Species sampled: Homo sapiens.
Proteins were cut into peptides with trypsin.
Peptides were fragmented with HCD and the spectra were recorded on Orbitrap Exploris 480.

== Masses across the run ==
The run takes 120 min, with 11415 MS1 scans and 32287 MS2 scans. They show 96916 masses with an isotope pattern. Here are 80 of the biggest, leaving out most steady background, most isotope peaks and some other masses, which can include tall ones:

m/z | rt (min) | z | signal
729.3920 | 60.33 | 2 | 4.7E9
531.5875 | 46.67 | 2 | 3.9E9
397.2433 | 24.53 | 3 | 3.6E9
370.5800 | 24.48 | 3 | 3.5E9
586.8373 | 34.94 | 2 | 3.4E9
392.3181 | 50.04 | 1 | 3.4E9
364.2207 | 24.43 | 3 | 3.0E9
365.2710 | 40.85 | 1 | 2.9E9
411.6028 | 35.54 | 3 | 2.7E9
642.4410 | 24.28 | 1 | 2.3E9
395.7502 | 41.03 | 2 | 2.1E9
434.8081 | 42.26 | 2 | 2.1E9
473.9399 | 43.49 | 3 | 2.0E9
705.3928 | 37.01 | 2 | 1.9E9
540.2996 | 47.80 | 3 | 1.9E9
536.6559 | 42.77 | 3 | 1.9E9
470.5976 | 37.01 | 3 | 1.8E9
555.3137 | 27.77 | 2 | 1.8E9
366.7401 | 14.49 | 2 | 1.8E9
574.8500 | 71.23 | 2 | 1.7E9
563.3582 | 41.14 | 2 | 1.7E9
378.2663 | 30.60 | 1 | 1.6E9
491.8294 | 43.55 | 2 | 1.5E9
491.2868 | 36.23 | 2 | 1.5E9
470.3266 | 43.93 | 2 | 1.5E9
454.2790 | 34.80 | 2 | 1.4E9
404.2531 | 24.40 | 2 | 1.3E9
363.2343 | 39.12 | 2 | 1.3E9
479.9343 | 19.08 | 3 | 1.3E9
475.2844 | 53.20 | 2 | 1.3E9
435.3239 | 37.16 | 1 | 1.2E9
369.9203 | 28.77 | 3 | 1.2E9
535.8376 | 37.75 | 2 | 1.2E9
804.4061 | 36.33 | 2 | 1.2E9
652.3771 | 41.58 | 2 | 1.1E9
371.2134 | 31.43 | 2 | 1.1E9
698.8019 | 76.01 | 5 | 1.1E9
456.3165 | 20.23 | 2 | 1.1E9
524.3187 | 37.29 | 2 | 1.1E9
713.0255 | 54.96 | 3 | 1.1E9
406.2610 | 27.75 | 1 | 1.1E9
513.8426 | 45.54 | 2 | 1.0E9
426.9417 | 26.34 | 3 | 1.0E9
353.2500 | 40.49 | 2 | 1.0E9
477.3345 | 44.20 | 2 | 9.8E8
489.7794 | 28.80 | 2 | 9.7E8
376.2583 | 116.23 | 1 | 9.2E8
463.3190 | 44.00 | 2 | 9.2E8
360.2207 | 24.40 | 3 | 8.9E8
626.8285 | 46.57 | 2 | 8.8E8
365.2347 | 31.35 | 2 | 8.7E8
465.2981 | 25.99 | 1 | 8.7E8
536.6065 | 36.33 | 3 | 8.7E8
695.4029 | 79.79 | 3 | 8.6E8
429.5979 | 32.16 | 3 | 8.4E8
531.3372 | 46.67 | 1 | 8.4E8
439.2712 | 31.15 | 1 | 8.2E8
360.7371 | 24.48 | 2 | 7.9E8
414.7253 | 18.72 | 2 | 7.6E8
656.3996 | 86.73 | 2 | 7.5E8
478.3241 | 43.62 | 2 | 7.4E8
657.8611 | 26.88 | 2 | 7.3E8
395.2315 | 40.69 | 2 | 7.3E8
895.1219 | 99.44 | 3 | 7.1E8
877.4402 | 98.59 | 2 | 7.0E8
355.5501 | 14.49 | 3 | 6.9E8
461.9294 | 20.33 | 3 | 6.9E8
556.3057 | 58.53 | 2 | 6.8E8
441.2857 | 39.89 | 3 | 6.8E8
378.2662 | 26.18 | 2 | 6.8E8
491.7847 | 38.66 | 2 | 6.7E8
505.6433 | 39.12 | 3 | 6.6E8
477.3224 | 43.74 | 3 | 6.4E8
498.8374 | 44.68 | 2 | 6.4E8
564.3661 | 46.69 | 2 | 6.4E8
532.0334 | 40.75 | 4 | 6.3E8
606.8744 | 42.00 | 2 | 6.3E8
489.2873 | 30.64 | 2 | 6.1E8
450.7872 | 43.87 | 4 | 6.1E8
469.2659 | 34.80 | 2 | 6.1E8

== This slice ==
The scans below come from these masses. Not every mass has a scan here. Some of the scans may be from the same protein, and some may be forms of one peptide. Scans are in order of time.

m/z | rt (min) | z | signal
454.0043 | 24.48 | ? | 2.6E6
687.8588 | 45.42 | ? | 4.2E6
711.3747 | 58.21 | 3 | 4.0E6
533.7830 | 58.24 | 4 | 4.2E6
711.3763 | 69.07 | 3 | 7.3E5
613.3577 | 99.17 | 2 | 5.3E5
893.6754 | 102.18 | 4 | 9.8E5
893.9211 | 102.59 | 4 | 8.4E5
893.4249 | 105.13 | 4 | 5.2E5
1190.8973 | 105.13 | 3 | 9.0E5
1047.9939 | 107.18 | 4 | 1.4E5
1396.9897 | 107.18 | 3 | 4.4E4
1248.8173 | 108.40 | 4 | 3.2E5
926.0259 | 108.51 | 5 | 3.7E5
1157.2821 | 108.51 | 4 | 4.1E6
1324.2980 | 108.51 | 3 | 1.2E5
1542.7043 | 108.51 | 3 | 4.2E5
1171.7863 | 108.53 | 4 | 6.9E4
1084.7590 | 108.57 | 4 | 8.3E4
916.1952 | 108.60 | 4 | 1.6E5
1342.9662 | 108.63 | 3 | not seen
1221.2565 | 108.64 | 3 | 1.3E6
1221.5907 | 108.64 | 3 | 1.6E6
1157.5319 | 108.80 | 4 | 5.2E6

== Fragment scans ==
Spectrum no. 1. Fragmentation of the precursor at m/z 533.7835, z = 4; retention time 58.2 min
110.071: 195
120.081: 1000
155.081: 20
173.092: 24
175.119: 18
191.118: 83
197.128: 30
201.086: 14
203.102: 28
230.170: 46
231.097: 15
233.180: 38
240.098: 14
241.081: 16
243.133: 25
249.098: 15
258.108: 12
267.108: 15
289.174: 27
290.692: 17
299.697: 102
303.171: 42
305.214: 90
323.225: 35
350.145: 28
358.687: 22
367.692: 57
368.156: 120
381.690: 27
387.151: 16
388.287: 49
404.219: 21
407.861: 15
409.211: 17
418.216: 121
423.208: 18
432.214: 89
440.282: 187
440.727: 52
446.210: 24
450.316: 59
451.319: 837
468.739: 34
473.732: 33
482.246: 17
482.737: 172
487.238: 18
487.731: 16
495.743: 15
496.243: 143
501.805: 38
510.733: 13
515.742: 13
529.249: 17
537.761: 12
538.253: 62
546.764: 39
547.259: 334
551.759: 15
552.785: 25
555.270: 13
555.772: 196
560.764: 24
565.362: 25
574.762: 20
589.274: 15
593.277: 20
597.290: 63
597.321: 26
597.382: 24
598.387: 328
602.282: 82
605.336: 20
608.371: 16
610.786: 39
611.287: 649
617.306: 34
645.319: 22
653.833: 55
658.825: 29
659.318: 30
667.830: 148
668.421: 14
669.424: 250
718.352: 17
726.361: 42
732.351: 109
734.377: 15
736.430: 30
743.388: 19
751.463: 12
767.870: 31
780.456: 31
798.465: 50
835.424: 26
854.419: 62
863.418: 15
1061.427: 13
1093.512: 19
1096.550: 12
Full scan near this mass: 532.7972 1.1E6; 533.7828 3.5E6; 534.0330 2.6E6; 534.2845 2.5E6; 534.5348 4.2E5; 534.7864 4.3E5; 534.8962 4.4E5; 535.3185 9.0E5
Identified fragments:
451.319 y1 +K[+304.2071]
598.387 y2 +F
299.697 y2(2+)
669.424 y3 +A
798.465 y4 +E
835.424 b4
418.216 b4(2+)
482.737 b5(2+) +E
1093.512 b6 +E
547.259 b6(2+)
611.287 b7(2+) +Q
667.830 b8(2+) +I
732.351 b9(2+) +E
767.870 b10(2+) +A
780.456 y4-H2O
409.211 b4-H2O(2+)
473.732 b5-H2O(2+)
538.253 b6-H2O(2+)
602.282 b7-H2O(2+)
658.825 b8-H2O(2+)
659.318 b8-NH3(2+)
173.092 internal EA-CO
201.086 internal EA
240.098 internal EQ-H2O
243.133 internal IE
249.098 internal EH-H2O
258.108 internal EQ
267.108 internal EH
387.151 internal EEQ
110.071 imm H
120.081 imm F
305.214 cleaved tag
Best candidate: [+304.2071]-TEHYEEQIEAFK[+304.2071] (confidence 0.99)
From: Complement component C9 (C9, P02748)

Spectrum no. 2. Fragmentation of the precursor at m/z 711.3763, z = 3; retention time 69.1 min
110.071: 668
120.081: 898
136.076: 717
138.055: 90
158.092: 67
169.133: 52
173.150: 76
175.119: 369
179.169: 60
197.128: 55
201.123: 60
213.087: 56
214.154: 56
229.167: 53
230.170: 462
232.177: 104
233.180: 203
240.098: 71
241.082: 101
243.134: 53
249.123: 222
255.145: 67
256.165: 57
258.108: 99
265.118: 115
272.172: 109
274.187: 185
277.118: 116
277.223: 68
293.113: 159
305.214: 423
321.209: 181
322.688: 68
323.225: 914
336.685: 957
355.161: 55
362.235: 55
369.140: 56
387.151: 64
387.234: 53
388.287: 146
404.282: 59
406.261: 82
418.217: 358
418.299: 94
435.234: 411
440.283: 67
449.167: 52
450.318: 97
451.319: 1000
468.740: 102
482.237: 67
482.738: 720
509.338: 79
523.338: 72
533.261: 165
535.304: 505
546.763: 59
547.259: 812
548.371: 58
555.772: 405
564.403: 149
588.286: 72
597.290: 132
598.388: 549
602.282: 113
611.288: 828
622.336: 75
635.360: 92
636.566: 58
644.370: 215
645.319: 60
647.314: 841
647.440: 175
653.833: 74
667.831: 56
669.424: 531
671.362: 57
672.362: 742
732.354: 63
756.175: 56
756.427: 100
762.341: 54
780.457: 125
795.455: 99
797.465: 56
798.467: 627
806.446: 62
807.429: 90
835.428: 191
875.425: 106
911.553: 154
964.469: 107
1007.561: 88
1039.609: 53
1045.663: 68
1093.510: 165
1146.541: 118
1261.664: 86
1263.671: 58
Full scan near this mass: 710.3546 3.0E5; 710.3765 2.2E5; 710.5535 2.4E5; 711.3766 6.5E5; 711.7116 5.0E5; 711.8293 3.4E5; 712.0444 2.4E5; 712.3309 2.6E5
The same neutral mass as scan 1, in a different charge state, but 11 min later. Recurring here: scan 1's b6(2+), b7(2+), b8(2+), b9(2+), y1, y2, y3 and y4.
Identified fragments:
451.319 y1 +K[+304.2071]
598.388 y2 +F
669.424 y3 +A
798.467 y4 +E
911.553 y5 +I
1039.609 y6 +Q
406.261 b1 +[+304.2071]-T
535.304 b2 +E
672.362 b3 +H
336.685 b3(2+)
835.428 b4 +Y
418.217 b4(2+)
964.469 b5 +E
482.738 b5(2+)
1093.510 b6 +E
547.259 b6(2+)
611.288 b7(2+) +Q
667.831 b8(2+) +I
732.354 b9(2+) +E
780.457 y4-H2O
602.282 b7-H2O(2+)
644.370 a3
807.429 a4
240.098 internal EQ-H2O
243.134 internal IE
258.108 internal EQ
265.118 internal YE-CO
293.113 internal YE
369.140 internal EEQ-H2O
387.151 internal EEQ
110.071 imm H
120.081 imm F
136.076 imm Y
305.214 cleaved tag
Best candidate: [+304.2071]-TEHYEEQIEAFK[+304.2071] (confidence 0.99)
From: Complement component C9 (C9, P02748)

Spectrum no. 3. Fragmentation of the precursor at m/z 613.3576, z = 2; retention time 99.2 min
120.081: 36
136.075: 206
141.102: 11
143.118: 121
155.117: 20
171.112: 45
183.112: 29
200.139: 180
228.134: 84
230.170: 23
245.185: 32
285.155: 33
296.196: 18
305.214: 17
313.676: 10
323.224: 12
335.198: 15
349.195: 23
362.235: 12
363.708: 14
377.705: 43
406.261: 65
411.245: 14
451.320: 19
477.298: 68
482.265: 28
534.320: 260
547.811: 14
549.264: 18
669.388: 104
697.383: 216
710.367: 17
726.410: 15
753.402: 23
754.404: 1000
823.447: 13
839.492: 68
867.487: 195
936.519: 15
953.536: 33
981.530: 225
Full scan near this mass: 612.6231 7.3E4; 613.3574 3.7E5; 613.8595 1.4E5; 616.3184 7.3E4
Identified fragments:
245.185 y2 +IL
406.261 b1 +[+304.2071]-T
477.298 b2 +A
534.320 b3 +G
697.383 b4 +Y
754.404 b5 +G
867.487 b6 +I
981.530 b7 +N
669.388 a4
726.410 a5
839.492 a6
953.536 a7
143.118 internal GI-CO
171.112 internal GI
200.139 internal IN-CO
228.134 internal IN
285.155 internal GIN
136.075 imm Y
305.214 cleaved tag
Best candidate: [+304.2071]-TAGYGINIL (confidence 0.99)
From: Complement component C9 (C9, P02748)

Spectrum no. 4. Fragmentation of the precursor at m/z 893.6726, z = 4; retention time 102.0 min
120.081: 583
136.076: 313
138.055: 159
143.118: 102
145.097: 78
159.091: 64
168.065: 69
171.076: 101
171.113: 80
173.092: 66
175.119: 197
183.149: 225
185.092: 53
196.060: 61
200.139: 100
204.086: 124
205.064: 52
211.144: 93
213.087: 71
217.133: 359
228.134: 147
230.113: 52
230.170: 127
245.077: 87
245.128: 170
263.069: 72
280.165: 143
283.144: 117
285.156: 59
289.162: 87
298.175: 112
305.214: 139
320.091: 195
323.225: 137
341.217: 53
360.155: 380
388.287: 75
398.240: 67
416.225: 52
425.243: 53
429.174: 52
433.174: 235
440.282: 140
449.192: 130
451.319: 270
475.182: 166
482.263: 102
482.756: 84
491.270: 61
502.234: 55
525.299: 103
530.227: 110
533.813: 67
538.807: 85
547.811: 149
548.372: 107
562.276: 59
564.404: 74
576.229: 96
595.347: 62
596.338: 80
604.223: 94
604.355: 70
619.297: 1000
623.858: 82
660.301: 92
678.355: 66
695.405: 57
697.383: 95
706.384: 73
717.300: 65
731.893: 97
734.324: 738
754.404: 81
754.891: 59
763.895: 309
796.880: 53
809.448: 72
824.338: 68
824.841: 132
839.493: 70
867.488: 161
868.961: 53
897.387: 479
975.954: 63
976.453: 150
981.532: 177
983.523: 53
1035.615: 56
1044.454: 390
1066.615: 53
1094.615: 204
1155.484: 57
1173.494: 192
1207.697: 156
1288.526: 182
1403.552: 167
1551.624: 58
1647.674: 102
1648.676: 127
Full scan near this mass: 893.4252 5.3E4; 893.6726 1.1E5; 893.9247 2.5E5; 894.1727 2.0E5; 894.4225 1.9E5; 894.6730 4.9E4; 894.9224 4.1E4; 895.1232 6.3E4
Compared with scan 3, this peptide measures about 2345.96 Da heavier. Shared peaks include that scan's b4, b5, b6 and b7.
Identified fragments:
175.119 y1 +R
289.162 y2 +N
449.192 y3 +C[+57.0215]
562.276 y4 +L
619.297 y5 +G
734.324 y6 +N[+0.9840]
897.387 y7 +Y
1044.454 y8 +F
1173.494 y9 +E
1288.526 y10 +N[+0.9840]
1403.552 y11 +D
1647.674 y13 +PF
824.338 y13(2+)
697.383 b4
754.404 b5 +G
867.488 b6 +I
981.532 b7 +N
1094.615 b8 +I
1207.697 b9 +L
717.300 y6-NH3
1155.484 y9-H2O
839.493 a6
1066.615 a8
143.118 internal GI-CO
171.113 internal GI
183.149 internal PL-CO
185.092 internal DP-CO
200.139 internal IN-CO
205.064 internal GM[+15.9949]
211.144 internal PL
213.087 internal DP
217.133 internal PF-CO
228.134 internal IN
245.077 internal N[+0.9840]E
245.128 internal PF
263.069 internal M[+15.9949]D
280.165 internal PLS-H2O
285.156 internal GIN
298.175 internal PLS
320.091 internal GM[+15.9949]D
341.217 internal INI
360.155 internal PFD
398.240 internal GINI
433.174 internal LGM[+15.9949]D
475.182 internal PFDN[+0.9840]
604.223 internal PFDN[+0.9840]E
120.081 imm F
136.076 imm Y
305.214 cleaved tag
824.841 y13(2+) isotope
1648.676 y13 isotope
Best candidate: [+304.2071]-TAGYGINILGM[+15.9949]DPLSTPFDN[+0.9840]EFYN[+0.9840]GLC[+57.0215]NR (confidence 0.98)
From: Complement component C9 (C9, P02748)

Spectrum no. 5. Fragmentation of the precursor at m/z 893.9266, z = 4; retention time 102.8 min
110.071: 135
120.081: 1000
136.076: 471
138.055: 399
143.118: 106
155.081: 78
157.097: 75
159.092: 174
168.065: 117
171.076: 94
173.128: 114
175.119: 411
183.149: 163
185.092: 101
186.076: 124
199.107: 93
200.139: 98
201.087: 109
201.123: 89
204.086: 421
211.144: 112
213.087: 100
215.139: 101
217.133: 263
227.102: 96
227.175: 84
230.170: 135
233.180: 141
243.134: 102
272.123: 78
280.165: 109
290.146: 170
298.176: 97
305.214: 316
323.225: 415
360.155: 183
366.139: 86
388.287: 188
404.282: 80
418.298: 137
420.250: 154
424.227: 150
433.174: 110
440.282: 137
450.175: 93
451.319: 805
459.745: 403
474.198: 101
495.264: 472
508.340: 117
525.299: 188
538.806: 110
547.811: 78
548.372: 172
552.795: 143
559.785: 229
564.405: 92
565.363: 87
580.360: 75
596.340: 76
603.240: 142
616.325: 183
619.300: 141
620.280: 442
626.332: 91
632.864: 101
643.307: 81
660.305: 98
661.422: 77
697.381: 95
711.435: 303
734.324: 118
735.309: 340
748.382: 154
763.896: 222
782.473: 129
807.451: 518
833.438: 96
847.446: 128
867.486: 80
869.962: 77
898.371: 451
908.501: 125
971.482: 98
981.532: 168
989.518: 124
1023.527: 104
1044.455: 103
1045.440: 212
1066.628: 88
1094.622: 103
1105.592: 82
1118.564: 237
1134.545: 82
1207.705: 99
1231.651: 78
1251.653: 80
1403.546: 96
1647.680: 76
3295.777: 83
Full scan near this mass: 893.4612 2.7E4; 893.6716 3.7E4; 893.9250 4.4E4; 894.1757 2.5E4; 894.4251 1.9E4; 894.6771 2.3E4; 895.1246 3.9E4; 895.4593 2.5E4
Identified fragments:
175.119 y1 +R
290.146 y2 +N[+0.9840]
450.175 y3 +C[+57.0215]
620.280 y5 +GL
734.324 y6 +N
1044.455 y8 +FY
697.381 b4
867.486 b6 +GI
981.532 b7 +N
1094.622 b8 +I
1207.705 b9 +L
120.081 imm F
136.076 imm Y
305.214 cleaved tag
Best candidate: [+304.2071]-TAGYGINILGM[+15.9949]DPLSTPFDNEFYNGLC[+57.0215]N[+0.9840]R with an M+2 precursor (confidence 0.80)
From: Complement component C9 (C9, P02748), if the peptide is right

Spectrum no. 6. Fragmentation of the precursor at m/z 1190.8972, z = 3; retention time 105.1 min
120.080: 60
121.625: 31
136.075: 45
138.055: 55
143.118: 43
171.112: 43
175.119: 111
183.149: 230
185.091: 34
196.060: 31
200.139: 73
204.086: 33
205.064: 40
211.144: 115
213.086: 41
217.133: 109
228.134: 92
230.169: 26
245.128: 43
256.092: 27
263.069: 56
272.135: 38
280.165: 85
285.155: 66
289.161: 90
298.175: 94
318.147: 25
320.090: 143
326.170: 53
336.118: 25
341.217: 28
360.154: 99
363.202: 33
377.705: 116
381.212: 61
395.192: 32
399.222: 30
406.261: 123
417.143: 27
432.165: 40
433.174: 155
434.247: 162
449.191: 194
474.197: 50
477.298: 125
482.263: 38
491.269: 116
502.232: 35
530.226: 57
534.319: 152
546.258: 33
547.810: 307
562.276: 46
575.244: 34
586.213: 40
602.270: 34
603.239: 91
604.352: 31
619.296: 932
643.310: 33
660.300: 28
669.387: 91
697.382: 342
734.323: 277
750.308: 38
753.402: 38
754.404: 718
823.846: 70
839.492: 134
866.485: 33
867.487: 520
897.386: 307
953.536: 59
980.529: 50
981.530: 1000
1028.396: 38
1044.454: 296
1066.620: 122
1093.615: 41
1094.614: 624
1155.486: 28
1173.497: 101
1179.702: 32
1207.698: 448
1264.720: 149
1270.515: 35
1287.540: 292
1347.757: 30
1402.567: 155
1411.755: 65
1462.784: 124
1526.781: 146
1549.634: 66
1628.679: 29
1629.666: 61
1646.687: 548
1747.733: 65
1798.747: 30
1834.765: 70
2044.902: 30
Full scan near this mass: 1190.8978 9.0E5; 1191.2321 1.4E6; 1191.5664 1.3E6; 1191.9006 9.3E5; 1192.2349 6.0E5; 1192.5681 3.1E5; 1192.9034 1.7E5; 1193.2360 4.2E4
Relative to scan 4, this peptide measures about 0.99 Da lighter. Recurring here: that scan's y2, y3, y4, y5, y6, y7, y8 and y9. Moved by the same mass, divided by the ion's charge: that scan's y10 to 1287.540, y11 to 1402.567, y13 to 1646.687, y13(2+) to 823.846.
Identified fragments:
175.119 y1 +R
289.161 y2 +N
449.191 y3 +C[+57.0215]
562.276 y4 +L
619.296 y5 +G
734.323 y6 +N[+0.9840]
897.386 y7 +Y
1044.454 y8 +F
1173.497 y9 +E
1287.540 y10 +N
1402.567 y11 +D
1549.634 y12 +F
1646.687 y13 +P
823.846 y13(2+)
1747.733 y14 +T
1834.765 y15 +S
2044.902 y17 +PL
406.261 b1 +[+304.2071]-T
477.298 b2 +A
534.319 b3 +G
697.382 b4 +Y
754.404 b5 +G
867.487 b6 +I
981.530 b7 +N
1094.614 b8 +I
1207.698 b9 +L
1264.720 b10 +G
1411.755 b11 +M[+15.9949]
1526.781 b12 +D
272.135 y2-NH3
432.165 y3-NH3
602.270 y5-NH3
1155.486 y9-H2O
1270.515 y10-NH3
1628.679 y13-H2O
1629.666 y13-NH3
1347.757 b11-CH4SO
1462.784 b12-CH4SO
669.387 a4
839.492 a6
953.536 a7
1066.620 a8
1179.702 a9
143.118 internal GI-CO
171.112 internal GI
183.149 internal PL-CO
185.091 internal DP-CO
200.139 internal IN-CO
205.064 internal GM[+15.9949]
211.144 internal PL
213.086 internal DP
217.133 internal PF-CO
228.134 internal IN
245.128 internal PF
263.069 internal M[+15.9949]D
280.165 internal PLS-H2O
285.155 internal GIN
298.175 internal PLS
318.147 internal LGM[+15.9949]
320.090 internal GM[+15.9949]D
326.170 internal DPL
336.118 internal YN[+0.9840]G
341.217 internal INI
360.154 internal PFD
399.222 internal PLST
417.143 internal GM[+15.9949]DP
433.174 internal LGM[+15.9949]D
474.197 internal PFDN
603.239 internal PFDNE
750.308 internal PFDNEF
120.080 imm F
136.075 imm Y
Best candidate: [+304.2071]-TAGYGINILGM[+15.9949]DPLSTPFDNEFYN[+0.9840]GLC[+57.0215]NR (confidence 0.99)
From: Complement component C9 (C9, P02748)

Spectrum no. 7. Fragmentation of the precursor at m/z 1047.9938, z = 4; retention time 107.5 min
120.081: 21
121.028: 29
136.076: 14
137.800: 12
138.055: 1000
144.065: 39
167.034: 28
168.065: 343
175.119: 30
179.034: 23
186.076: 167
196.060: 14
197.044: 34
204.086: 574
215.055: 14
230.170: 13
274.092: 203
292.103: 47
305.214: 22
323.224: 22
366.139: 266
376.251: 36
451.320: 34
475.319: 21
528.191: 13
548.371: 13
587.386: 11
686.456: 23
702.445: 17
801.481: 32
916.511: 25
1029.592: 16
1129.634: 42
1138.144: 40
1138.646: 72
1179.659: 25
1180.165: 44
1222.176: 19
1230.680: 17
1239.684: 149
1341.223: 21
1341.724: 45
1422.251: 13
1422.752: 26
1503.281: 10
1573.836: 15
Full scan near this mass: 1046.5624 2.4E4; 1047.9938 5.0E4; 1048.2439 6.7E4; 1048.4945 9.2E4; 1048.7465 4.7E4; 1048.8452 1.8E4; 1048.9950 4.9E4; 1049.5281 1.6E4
Identified fragments:
175.119 y1 +R
587.386 y5
686.456 y6 +V
801.481 y7 +D
916.511 y8 +D
1029.592 y9 +I
1573.836 y14
376.251 b1 +[+304.2071]-A
475.319 b2 +V
702.445 b4 +NI
1239.684 y11-NH3
138.055 ox HexNAc fragment
144.065 ox HexNAc fragment
168.065 ox HexNAc-2H2O
186.076 ox HexNAc-H2O
204.086 ox HexNAc
274.092 ox NeuAc-H2O
292.103 ox NeuAc
366.139 ox HexHexNAc
528.191 ox Hex2HexNAc
1138.144 Y0(2+)
1341.223 Y2(2+)
1422.251 Y3(2+)
1503.281 Y4(2+)
305.214 cleaved tag
1138.646 Y0(2+) isotope
1341.724 Y2(2+) isotope
1422.752 Y3(2+) isotope
Best candidate: [+304.2071]-AVN[+1913.6770]ITSENLIDDVVSLIR (confidence 0.90)
From: Complement component C9 (C9, P02748)

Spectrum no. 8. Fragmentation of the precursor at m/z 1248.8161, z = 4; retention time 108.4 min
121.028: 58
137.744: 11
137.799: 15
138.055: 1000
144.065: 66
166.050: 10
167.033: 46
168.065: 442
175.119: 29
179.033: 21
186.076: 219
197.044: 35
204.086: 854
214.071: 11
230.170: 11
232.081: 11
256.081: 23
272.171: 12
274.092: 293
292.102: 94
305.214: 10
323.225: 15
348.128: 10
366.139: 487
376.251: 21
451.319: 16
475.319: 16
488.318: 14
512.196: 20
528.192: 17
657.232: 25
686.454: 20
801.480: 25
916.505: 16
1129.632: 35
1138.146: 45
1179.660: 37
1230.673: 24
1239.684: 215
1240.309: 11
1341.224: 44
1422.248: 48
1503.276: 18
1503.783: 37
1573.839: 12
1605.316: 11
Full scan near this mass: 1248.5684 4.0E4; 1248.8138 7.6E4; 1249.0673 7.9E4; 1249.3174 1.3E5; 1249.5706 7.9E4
Identified fragments:
175.119 y1 +R
488.318 y4 +SLI
686.454 y6 +VV
801.480 y7 +D
916.505 y8 +D
1573.839 y14
376.251 b1 +[+304.2071]-A
475.319 b2 +V
1239.684 y11-NH3
138.055 ox HexNAc fragment
144.065 ox HexNAc fragment
168.065 ox HexNAc-2H2O
186.076 ox HexNAc-H2O
204.086 ox HexNAc
274.092 ox NeuAc-H2O
292.102 ox NeuAc
366.139 ox HexHexNAc
512.196 ox HexHexNAcFuc
528.192 ox Hex2HexNAc
657.232 ox HexHexNAcNeuAc
1138.146 Y0(2+)
1341.224 Y2(2+)
1422.248 Y3(2+)
1503.276 Y4(2+)
305.214 cleaved tag
1503.783 Y4(2+) isotope
Best candidate: [+304.2071]-AVN[+2715.9626]ITSENLIDDVVSLIR with an M+1 precursor (confidence 0.90)
From: Complement component C9 (C9, P02748)

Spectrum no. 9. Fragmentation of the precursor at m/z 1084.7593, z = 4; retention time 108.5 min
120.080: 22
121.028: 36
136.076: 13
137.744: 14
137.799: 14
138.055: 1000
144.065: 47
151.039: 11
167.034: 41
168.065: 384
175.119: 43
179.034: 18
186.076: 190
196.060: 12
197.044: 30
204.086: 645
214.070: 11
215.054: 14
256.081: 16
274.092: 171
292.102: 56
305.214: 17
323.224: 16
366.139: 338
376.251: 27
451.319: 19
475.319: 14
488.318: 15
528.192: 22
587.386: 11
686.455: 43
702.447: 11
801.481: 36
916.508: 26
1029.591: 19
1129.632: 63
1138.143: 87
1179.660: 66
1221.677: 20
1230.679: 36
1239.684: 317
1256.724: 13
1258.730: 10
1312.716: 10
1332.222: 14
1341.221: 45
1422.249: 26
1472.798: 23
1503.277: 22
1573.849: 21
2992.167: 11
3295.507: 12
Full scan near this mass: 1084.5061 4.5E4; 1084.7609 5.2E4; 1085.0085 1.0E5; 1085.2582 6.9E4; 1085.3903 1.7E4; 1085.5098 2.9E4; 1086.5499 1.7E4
Identified fragments:
175.119 y1 +R
488.318 y4 +SLI
587.386 y5 +V
686.455 y6 +V
801.481 y7 +D
916.508 y8 +D
1029.591 y9 +I
1256.724 y11 +NL
1472.798 y13 +SE
1573.849 y14 +T
376.251 b1 +[+304.2071]-A
475.319 b2 +V
702.447 b4 +NI
1239.684 y11-NH3
138.055 ox HexNAc fragment
144.065 ox HexNAc fragment
168.065 ox HexNAc-2H2O
186.076 ox HexNAc-H2O
204.086 ox HexNAc
274.092 ox NeuAc-H2O
292.102 ox NeuAc
366.139 ox HexHexNAc
528.192 ox Hex2HexNAc
1138.143 Y0(2+)
1312.716 Y1+Fuc(2+)
1341.221 Y2(2+)
1422.249 Y3(2+)
1503.277 Y4(2+)
305.214 cleaved tag
Best candidate: [+304.2071]-AVN[+2059.7349]ITSENLIDDVVSLIR with an M+1 precursor (confidence 0.90)
From: Complement component C9 (C9, P02748)

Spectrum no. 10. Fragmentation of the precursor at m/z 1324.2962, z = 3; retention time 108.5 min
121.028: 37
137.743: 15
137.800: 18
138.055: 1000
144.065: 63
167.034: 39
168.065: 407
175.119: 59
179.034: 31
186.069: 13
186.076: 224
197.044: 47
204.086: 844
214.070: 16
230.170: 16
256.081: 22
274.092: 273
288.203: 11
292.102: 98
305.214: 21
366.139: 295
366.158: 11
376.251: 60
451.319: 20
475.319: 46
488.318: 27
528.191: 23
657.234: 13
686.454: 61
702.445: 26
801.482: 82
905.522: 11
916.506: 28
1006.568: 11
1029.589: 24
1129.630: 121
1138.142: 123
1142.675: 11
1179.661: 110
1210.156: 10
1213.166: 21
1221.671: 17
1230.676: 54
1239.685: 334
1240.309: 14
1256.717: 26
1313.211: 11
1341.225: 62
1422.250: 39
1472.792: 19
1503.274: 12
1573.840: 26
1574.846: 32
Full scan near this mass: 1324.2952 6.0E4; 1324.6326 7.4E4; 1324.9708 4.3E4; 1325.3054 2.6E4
Identified fragments:
175.119 y1 +R
288.203 y2 +I
488.318 y4 +SL
686.454 y6 +VV
801.482 y7 +D
916.506 y8 +D
1029.589 y9 +I
1142.675 y10 +L
1256.717 y11 +N
1472.792 y13 +SE
1573.840 y14 +T
376.251 b1 +[+304.2071]-A
475.319 b2 +V
702.445 b4 +NI
1239.685 y11-NH3
138.055 ox HexNAc fragment
144.065 ox HexNAc fragment
168.065 ox HexNAc-2H2O
186.076 ox HexNAc-H2O
204.086 ox HexNAc
366.139 ox HexHexNAc
528.191 ox Hex2HexNAc
1138.142 Y0(2+)
1341.225 Y2(2+)
1422.250 Y3(2+)
1503.274 Y4(2+)
305.214 cleaved tag
1574.846 y14 isotope
Best candidate: [+304.2071]-AVNITSENLIDDVVSLIR with an N-glycan of about 1696 Da, composition not settled (confidence 0.90)
From: Complement component C9 (C9, P02748)

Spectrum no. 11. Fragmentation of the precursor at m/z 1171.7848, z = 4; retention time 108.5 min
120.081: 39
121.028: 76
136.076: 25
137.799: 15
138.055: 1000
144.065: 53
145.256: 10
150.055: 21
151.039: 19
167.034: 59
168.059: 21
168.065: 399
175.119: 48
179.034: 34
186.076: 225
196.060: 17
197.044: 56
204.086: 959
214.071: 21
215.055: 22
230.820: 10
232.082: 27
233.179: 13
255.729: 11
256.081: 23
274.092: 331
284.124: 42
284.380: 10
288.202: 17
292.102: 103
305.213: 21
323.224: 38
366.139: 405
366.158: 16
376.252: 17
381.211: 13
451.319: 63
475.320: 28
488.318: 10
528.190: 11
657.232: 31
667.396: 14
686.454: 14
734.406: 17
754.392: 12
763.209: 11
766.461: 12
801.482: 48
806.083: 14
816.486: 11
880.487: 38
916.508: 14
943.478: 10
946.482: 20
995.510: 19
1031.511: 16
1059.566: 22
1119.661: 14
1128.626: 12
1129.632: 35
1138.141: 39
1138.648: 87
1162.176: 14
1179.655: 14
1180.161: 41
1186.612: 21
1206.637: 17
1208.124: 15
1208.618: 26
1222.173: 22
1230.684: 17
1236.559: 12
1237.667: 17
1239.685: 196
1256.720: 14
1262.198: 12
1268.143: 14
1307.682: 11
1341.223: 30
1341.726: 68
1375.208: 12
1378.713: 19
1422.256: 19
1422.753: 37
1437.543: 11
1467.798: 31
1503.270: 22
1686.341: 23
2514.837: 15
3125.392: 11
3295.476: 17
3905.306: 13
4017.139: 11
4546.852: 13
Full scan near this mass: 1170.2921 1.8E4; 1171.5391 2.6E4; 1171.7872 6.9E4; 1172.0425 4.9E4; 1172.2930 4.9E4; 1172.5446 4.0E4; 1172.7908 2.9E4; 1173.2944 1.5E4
Identified fragments:
175.119 y1 +R
288.202 y2 +I
488.318 y4 +SL
686.454 y6 +VV
801.482 y7 +D
916.508 y8 +D
1256.720 y11 +NLI
376.252 b1 +[+304.2071]-A
475.320 b2 +V
1239.685 y11-NH3
138.055 ox HexNAc fragment
144.065 ox HexNAc fragment
168.065 ox HexNAc-2H2O
186.076 ox HexNAc-H2O
204.086 ox HexNAc
274.092 ox NeuAc-H2O
292.102 ox NeuAc
366.139 ox HexHexNAc
528.190 ox Hex2HexNAc
657.232 ox HexHexNAcNeuAc
1138.141 Y0(2+)
1341.223 Y2(2+)
1422.256 Y3(2+)
1503.270 Y4(2+)
305.213 cleaved tag
1138.648 Y0(2+) isotope
1341.726 Y2(2+) isotope
1422.753 Y3(2+) isotope
Best candidate: [+304.2071]-AVN[+2407.8518]ITSENLIDDVVSLIR with an M+1 precursor (confidence 0.90)
From: Complement component C9 (C9, P02748)

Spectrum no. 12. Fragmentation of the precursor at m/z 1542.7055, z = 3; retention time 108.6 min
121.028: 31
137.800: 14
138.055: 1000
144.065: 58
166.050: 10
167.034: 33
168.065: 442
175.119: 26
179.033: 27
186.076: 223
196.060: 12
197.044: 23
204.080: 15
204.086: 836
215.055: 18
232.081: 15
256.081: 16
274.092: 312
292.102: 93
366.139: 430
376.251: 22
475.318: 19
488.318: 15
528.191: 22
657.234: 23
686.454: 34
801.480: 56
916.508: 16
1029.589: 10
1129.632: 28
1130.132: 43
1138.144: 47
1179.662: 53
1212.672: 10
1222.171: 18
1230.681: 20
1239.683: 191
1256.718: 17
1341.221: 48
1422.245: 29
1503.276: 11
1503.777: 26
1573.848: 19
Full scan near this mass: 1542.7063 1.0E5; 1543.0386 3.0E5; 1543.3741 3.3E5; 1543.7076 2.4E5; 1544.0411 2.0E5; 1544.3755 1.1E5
Identified fragments:
175.119 y1 +R
488.318 y4 +SLI
686.454 y6 +VV
801.480 y7 +D
916.508 y8 +D
1029.589 y9 +I
1256.718 y11 +NL
1573.848 y14 +TSE
376.251 b1 +[+304.2071]-A
475.318 b2 +V
1239.683 y11-NH3
138.055 ox HexNAc fragment
144.065 ox HexNAc fragment
168.065 ox HexNAc-2H2O
186.076 ox HexNAc-H2O
204.086 ox HexNAc
366.139 ox HexHexNAc
528.191 ox Hex2HexNAc
1138.144 Y0(2+)
1341.221 Y2(2+)
1422.245 Y3(2+)
1503.276 Y4(2+)
1503.777 Y4(2+) isotope
Best candidate: [+304.2071]-AVNITSENLIDDVVSLIR with an N-glycan of about 2351 Da, composition not settled (confidence 0.90)
From: Complement component C9 (C9, P02748)

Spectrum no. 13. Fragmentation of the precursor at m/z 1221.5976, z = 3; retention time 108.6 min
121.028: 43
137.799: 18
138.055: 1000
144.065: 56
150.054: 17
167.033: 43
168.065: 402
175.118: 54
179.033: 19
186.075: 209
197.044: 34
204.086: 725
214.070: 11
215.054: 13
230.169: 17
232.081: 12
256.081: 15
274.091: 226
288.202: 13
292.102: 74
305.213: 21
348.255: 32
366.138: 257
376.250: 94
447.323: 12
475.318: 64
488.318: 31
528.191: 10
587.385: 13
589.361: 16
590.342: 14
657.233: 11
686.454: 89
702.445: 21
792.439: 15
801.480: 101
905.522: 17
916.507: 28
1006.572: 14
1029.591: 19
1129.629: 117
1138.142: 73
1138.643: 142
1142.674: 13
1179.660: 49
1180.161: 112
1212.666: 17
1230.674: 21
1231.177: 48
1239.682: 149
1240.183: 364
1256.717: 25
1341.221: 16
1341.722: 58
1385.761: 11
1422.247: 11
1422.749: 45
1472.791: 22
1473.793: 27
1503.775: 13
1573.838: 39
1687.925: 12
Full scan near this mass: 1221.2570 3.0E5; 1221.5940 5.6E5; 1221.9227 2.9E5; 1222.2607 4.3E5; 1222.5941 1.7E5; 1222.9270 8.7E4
Identified fragments:
175.118 y1 +R
288.202 y2 +I
488.318 y4 +SL
587.385 y5 +V
686.454 y6 +V
801.480 y7 +D
916.507 y8 +D
1029.591 y9 +I
1142.674 y10 +L
1256.717 y11 +N
1385.761 y12 +E
1472.791 y13 +S
1573.838 y14 +T
376.250 b1 +[+304.2071]-A
475.318 b2 +V
589.361 b3 +N
702.445 b4 +I
1239.682 y11-NH3
348.255 a1
447.323 a2
138.055 ox HexNAc fragment
144.065 ox HexNAc fragment
168.065 ox HexNAc-2H2O
186.075 ox HexNAc-H2O
204.086 ox HexNAc
274.091 ox NeuAc-H2O
292.102 ox NeuAc
366.138 ox HexHexNAc
528.191 ox Hex2HexNAc
657.233 ox HexHexNAcNeuAc
1138.142 Y0(2+)
1341.221 Y2(2+)
1422.247 Y3(2+)
305.213 cleaved tag
1138.643 Y0(2+) isotope
1341.722 Y2(2+) isotope
1422.749 Y3(2+) isotope
1473.793 y13 isotope
Best candidate: [+304.2071]-AVN[+1386.4920]ITSENLIDDVVSLIR with an M+1 precursor (confidence 0.90)
From: Complement component C9 (C9, P02748)

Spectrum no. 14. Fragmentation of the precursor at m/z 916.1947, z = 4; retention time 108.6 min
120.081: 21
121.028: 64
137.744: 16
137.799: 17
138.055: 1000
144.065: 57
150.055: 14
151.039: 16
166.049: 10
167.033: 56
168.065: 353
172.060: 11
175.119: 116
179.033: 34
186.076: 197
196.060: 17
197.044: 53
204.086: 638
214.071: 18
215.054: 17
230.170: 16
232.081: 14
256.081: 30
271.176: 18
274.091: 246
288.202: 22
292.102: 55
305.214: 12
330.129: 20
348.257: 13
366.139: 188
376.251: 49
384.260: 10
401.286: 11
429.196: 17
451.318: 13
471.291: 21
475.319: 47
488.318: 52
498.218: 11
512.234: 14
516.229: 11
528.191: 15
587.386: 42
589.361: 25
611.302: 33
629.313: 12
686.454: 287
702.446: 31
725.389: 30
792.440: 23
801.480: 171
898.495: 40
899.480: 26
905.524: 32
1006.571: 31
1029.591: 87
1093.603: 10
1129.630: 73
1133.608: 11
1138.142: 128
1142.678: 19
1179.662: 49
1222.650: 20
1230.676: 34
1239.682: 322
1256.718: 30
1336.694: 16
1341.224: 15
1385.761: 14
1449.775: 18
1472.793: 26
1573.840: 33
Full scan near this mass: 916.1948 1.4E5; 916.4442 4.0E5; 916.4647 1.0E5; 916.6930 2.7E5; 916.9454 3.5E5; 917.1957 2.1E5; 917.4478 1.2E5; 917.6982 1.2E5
Identified fragments:
175.119 y1 +R
288.202 y2 +I
401.286 y3 +L
488.318 y4 +S
587.386 y5 +V
686.454 y6 +V
801.480 y7 +D
1029.591 y9 +ID
1142.678 y10 +L
1256.718 y11 +N
1385.761 y12 +E
1472.793 y13 +S
1573.840 y14 +T
376.251 b1 +[+304.2071]-A
475.319 b2 +V
589.361 b3 +N
702.446 b4 +I
1133.608 b8
271.176 y2-NH3
384.260 y3-NH3
471.291 y4-NH3
898.495 y8-H2O
899.480 y8-NH3
1239.682 y11-NH3
348.257 a1
138.055 ox HexNAc fragment
144.065 ox HexNAc fragment
168.065 ox HexNAc-2H2O
186.076 ox HexNAc-H2O
204.086 ox HexNAc
274.091 ox NeuAc-H2O
292.102 ox NeuAc
366.139 ox HexHexNAc
528.191 ox Hex2HexNAc
1138.142 Y0(2+)
1341.224 Y2(2+)
330.129 internal DDV
429.196 internal DDVV
305.214 cleaved tag
Best candidate: [+304.2071]-AVN[+1386.4920]ITSENLIDDVVSLIR (confidence 0.90)
From: Complement component C9 (C9, P02748)

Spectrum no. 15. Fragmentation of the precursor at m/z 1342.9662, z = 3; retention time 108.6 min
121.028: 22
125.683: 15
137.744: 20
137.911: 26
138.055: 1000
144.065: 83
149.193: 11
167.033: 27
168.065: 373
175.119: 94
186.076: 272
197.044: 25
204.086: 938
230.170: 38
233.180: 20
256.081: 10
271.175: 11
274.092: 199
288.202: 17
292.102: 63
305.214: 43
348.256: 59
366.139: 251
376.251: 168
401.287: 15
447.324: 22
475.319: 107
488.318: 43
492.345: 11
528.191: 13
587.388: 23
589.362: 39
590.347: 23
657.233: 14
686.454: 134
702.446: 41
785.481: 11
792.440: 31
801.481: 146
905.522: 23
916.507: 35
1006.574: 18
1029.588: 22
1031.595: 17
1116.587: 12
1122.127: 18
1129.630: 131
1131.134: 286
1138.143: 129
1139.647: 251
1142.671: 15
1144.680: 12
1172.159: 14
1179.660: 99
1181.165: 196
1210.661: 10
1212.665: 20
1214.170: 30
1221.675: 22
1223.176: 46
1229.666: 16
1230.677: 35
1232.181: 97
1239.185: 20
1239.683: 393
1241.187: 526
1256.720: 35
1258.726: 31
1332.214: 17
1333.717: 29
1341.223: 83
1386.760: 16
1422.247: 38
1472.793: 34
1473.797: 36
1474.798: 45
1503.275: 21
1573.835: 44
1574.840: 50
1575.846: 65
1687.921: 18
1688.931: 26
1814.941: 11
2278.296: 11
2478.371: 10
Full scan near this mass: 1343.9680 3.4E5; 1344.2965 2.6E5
Identified fragments:
175.119 y1 +R
288.202 y2 +I
401.287 y3 +L
488.318 y4 +S
587.388 y5 +V
686.454 y6 +V
801.481 y7 +D
916.507 y8 +D
1029.588 y9 +I
1142.671 y10 +L
1256.720 y11 +N
1472.793 y13 +SE
1573.835 y14 +T
376.251 b1 +[+304.2071]-A
475.319 b2 +V
589.362 b3 +N
702.446 b4 +I
1474.798 b11
271.175 y2-NH3
1239.683 y11-NH3
785.481 b5-H2O
1116.587 b8-NH3
1229.666 b9-NH3
348.256 a1
447.324 a2
138.055 ox HexNAc fragment
144.065 ox HexNAc fragment
168.065 ox HexNAc-2H2O
186.076 ox HexNAc-H2O
204.086 ox HexNAc
274.092 ox NeuAc-H2O
292.102 ox NeuAc
366.139 ox HexHexNAc
528.191 ox Hex2HexNAc
657.233 ox HexHexNAcNeuAc
1138.143 Y0(2+)
1341.223 Y2(2+)
1422.247 Y3(2+)
1503.275 Y4(2+)
2478.371 Y1
305.214 cleaved tag
1473.797 y13 isotope
1574.840 y14 isotope
1575.846 y14 2nd isotope
Best candidate: [+304.2071]-AVN[+1751.6242]ITSENLIDDVVSLIR (confidence 0.90)
From: Complement component C9 (C9, P02748)

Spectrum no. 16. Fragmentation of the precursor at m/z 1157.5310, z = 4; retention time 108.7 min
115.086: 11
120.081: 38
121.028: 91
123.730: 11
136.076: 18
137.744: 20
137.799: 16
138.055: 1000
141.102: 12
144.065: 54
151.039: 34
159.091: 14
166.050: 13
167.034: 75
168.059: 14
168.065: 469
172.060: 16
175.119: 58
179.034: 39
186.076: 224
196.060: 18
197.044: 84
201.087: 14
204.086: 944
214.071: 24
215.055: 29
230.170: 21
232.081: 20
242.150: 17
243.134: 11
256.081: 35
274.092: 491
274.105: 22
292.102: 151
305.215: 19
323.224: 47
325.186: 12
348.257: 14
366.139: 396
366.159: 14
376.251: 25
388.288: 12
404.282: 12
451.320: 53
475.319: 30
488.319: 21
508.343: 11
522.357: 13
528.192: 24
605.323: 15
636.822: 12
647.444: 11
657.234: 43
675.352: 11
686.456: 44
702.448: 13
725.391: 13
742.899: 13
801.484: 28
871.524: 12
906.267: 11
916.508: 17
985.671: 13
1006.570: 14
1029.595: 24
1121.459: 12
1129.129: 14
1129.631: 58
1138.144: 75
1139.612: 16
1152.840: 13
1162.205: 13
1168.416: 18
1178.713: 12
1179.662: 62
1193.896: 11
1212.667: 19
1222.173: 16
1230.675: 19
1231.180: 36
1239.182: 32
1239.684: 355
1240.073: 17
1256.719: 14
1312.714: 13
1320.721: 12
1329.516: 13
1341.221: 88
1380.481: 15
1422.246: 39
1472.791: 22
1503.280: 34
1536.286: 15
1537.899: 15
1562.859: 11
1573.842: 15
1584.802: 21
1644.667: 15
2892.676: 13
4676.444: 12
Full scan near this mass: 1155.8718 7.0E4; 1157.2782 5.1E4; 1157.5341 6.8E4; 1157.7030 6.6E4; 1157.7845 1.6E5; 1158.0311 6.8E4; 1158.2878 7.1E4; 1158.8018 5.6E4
Identified fragments:
175.119 y1 +R
488.319 y4 +SLI
686.456 y6 +VV
801.484 y7 +D
916.508 y8 +D
1029.595 y9 +I
1256.719 y11 +NL
1472.791 y13 +SE
1573.842 y14 +T
376.251 b1 +[+304.2071]-A
475.319 b2 +V
702.448 b4 +NI
1239.684 y11-NH3
348.257 a1
138.055 ox HexNAc fragment
144.065 ox HexNAc fragment
168.065 ox HexNAc-2H2O
186.076 ox HexNAc-H2O
204.086 ox HexNAc
274.092 ox NeuAc-H2O
292.102 ox NeuAc
366.139 ox HexHexNAc
528.192 ox Hex2HexNAc
657.234 ox HexHexNAcNeuAc
1138.144 Y0(2+)
1312.714 Y1+Fuc(2+)
1341.221 Y2(2+)
1422.246 Y3(2+)
1503.280 Y4(2+)
305.215 cleaved tag
Best candidate: [+304.2071]-AVN[+2350.8304]ITSENLIDDVVSLIR with an M+1 precursor (confidence 0.90)
From: Complement component C9 (C9, P02748)

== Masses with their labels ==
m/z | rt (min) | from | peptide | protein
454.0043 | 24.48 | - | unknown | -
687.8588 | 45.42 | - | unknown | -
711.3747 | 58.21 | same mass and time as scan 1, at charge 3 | [+304.2071]-TEHYEEQIEAFK[+304.2071] | C9
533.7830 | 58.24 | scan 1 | [+304.2071]-TEHYEEQIEAFK[+304.2071] | C9
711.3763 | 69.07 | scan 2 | [+304.2071]-TEHYEEQIEAFK[+304.2071] | C9
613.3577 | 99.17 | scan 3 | [+304.2071]-TAGYGINIL | C9
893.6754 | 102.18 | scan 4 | [+304.2071]-TAGYGINILGM[+15.9949]DPLSTPFDN[+0.9840]EFYN[+0.9840]GLC[+57.0215]NR | C9
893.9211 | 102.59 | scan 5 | [+304.2071]-TAGYGINILGM[+15.9949]DPLSTPFDNEFYNGLC[+57.0215]N[+0.9840]R with an M+2 precursor (uncertain) | C9, if the peptide is right
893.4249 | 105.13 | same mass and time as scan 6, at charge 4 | [+304.2071]-TAGYGINILGM[+15.9949]DPLSTPFDNEFYN[+0.9840]GLC[+57.0215]NR | C9
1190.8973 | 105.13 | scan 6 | [+304.2071]-TAGYGINILGM[+15.9949]DPLSTPFDNEFYN[+0.9840]GLC[+57.0215]NR | C9
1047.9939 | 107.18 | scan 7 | [+304.2071]-AVN[+1913.6770]ITSENLIDDVVSLIR | C9
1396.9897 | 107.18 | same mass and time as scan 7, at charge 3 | [+304.2071]-AVN[+1913.6770]ITSENLIDDVVSLIR | C9
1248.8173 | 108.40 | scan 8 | [+304.2071]-AVN[+2715.9626]ITSENLIDDVVSLIR with an M+1 precursor | C9
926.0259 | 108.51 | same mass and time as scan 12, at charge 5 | [+304.2071]-AVNITSENLIDDVVSLIR carrying about 2351 Da of N-glycan of unsettled composition | C9
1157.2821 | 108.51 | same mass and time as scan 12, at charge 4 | [+304.2071]-AVNITSENLIDDVVSLIR, glycosylated (about 2351 Da of glycan, composition uncertain) | C9
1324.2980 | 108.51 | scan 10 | [+304.2071]-AVNITSENLIDDVVSLIR carrying about 1696 Da of N-glycan of unsettled composition | C9
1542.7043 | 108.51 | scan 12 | [+304.2071]-AVNITSENLIDDVVSLIR carrying about 2351 Da of N-glycan of unsettled composition | C9
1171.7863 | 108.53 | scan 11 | [+304.2071]-AVN[+2407.8518]ITSENLIDDVVSLIR with an M+1 precursor | C9
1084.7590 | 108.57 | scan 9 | [+304.2071]-AVN[+2059.7349]ITSENLIDDVVSLIR with an M+1 precursor | C9
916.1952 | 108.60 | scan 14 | [+304.2071]-AVN[+1386.4920]ITSENLIDDVVSLIR | C9
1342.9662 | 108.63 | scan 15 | [+304.2071]-AVN[+1751.6242]ITSENLIDDVVSLIR | C9
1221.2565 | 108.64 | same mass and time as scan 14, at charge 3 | [+304.2071]-AVN[+1386.4920]ITSENLIDDVVSLIR | C9
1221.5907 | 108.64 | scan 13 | [+304.2071]-AVN[+1386.4920]ITSENLIDDVVSLIR with an M+1 precursor | C9
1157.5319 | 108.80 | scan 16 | [+304.2071]-AVN[+2350.8304]ITSENLIDDVVSLIR with an M+1 precursor | C9

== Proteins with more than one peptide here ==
- Scans 1, 2, 3, 4, 6, 7, 8, 9, 10, 11, 12, 13, 14, 15 and 16: 4 peptides of Complement component C9 (C9, P02748). These scans cover residues 155-183, 214-225 and 413-430 of its 559 residues. Scan 5 may belong here too.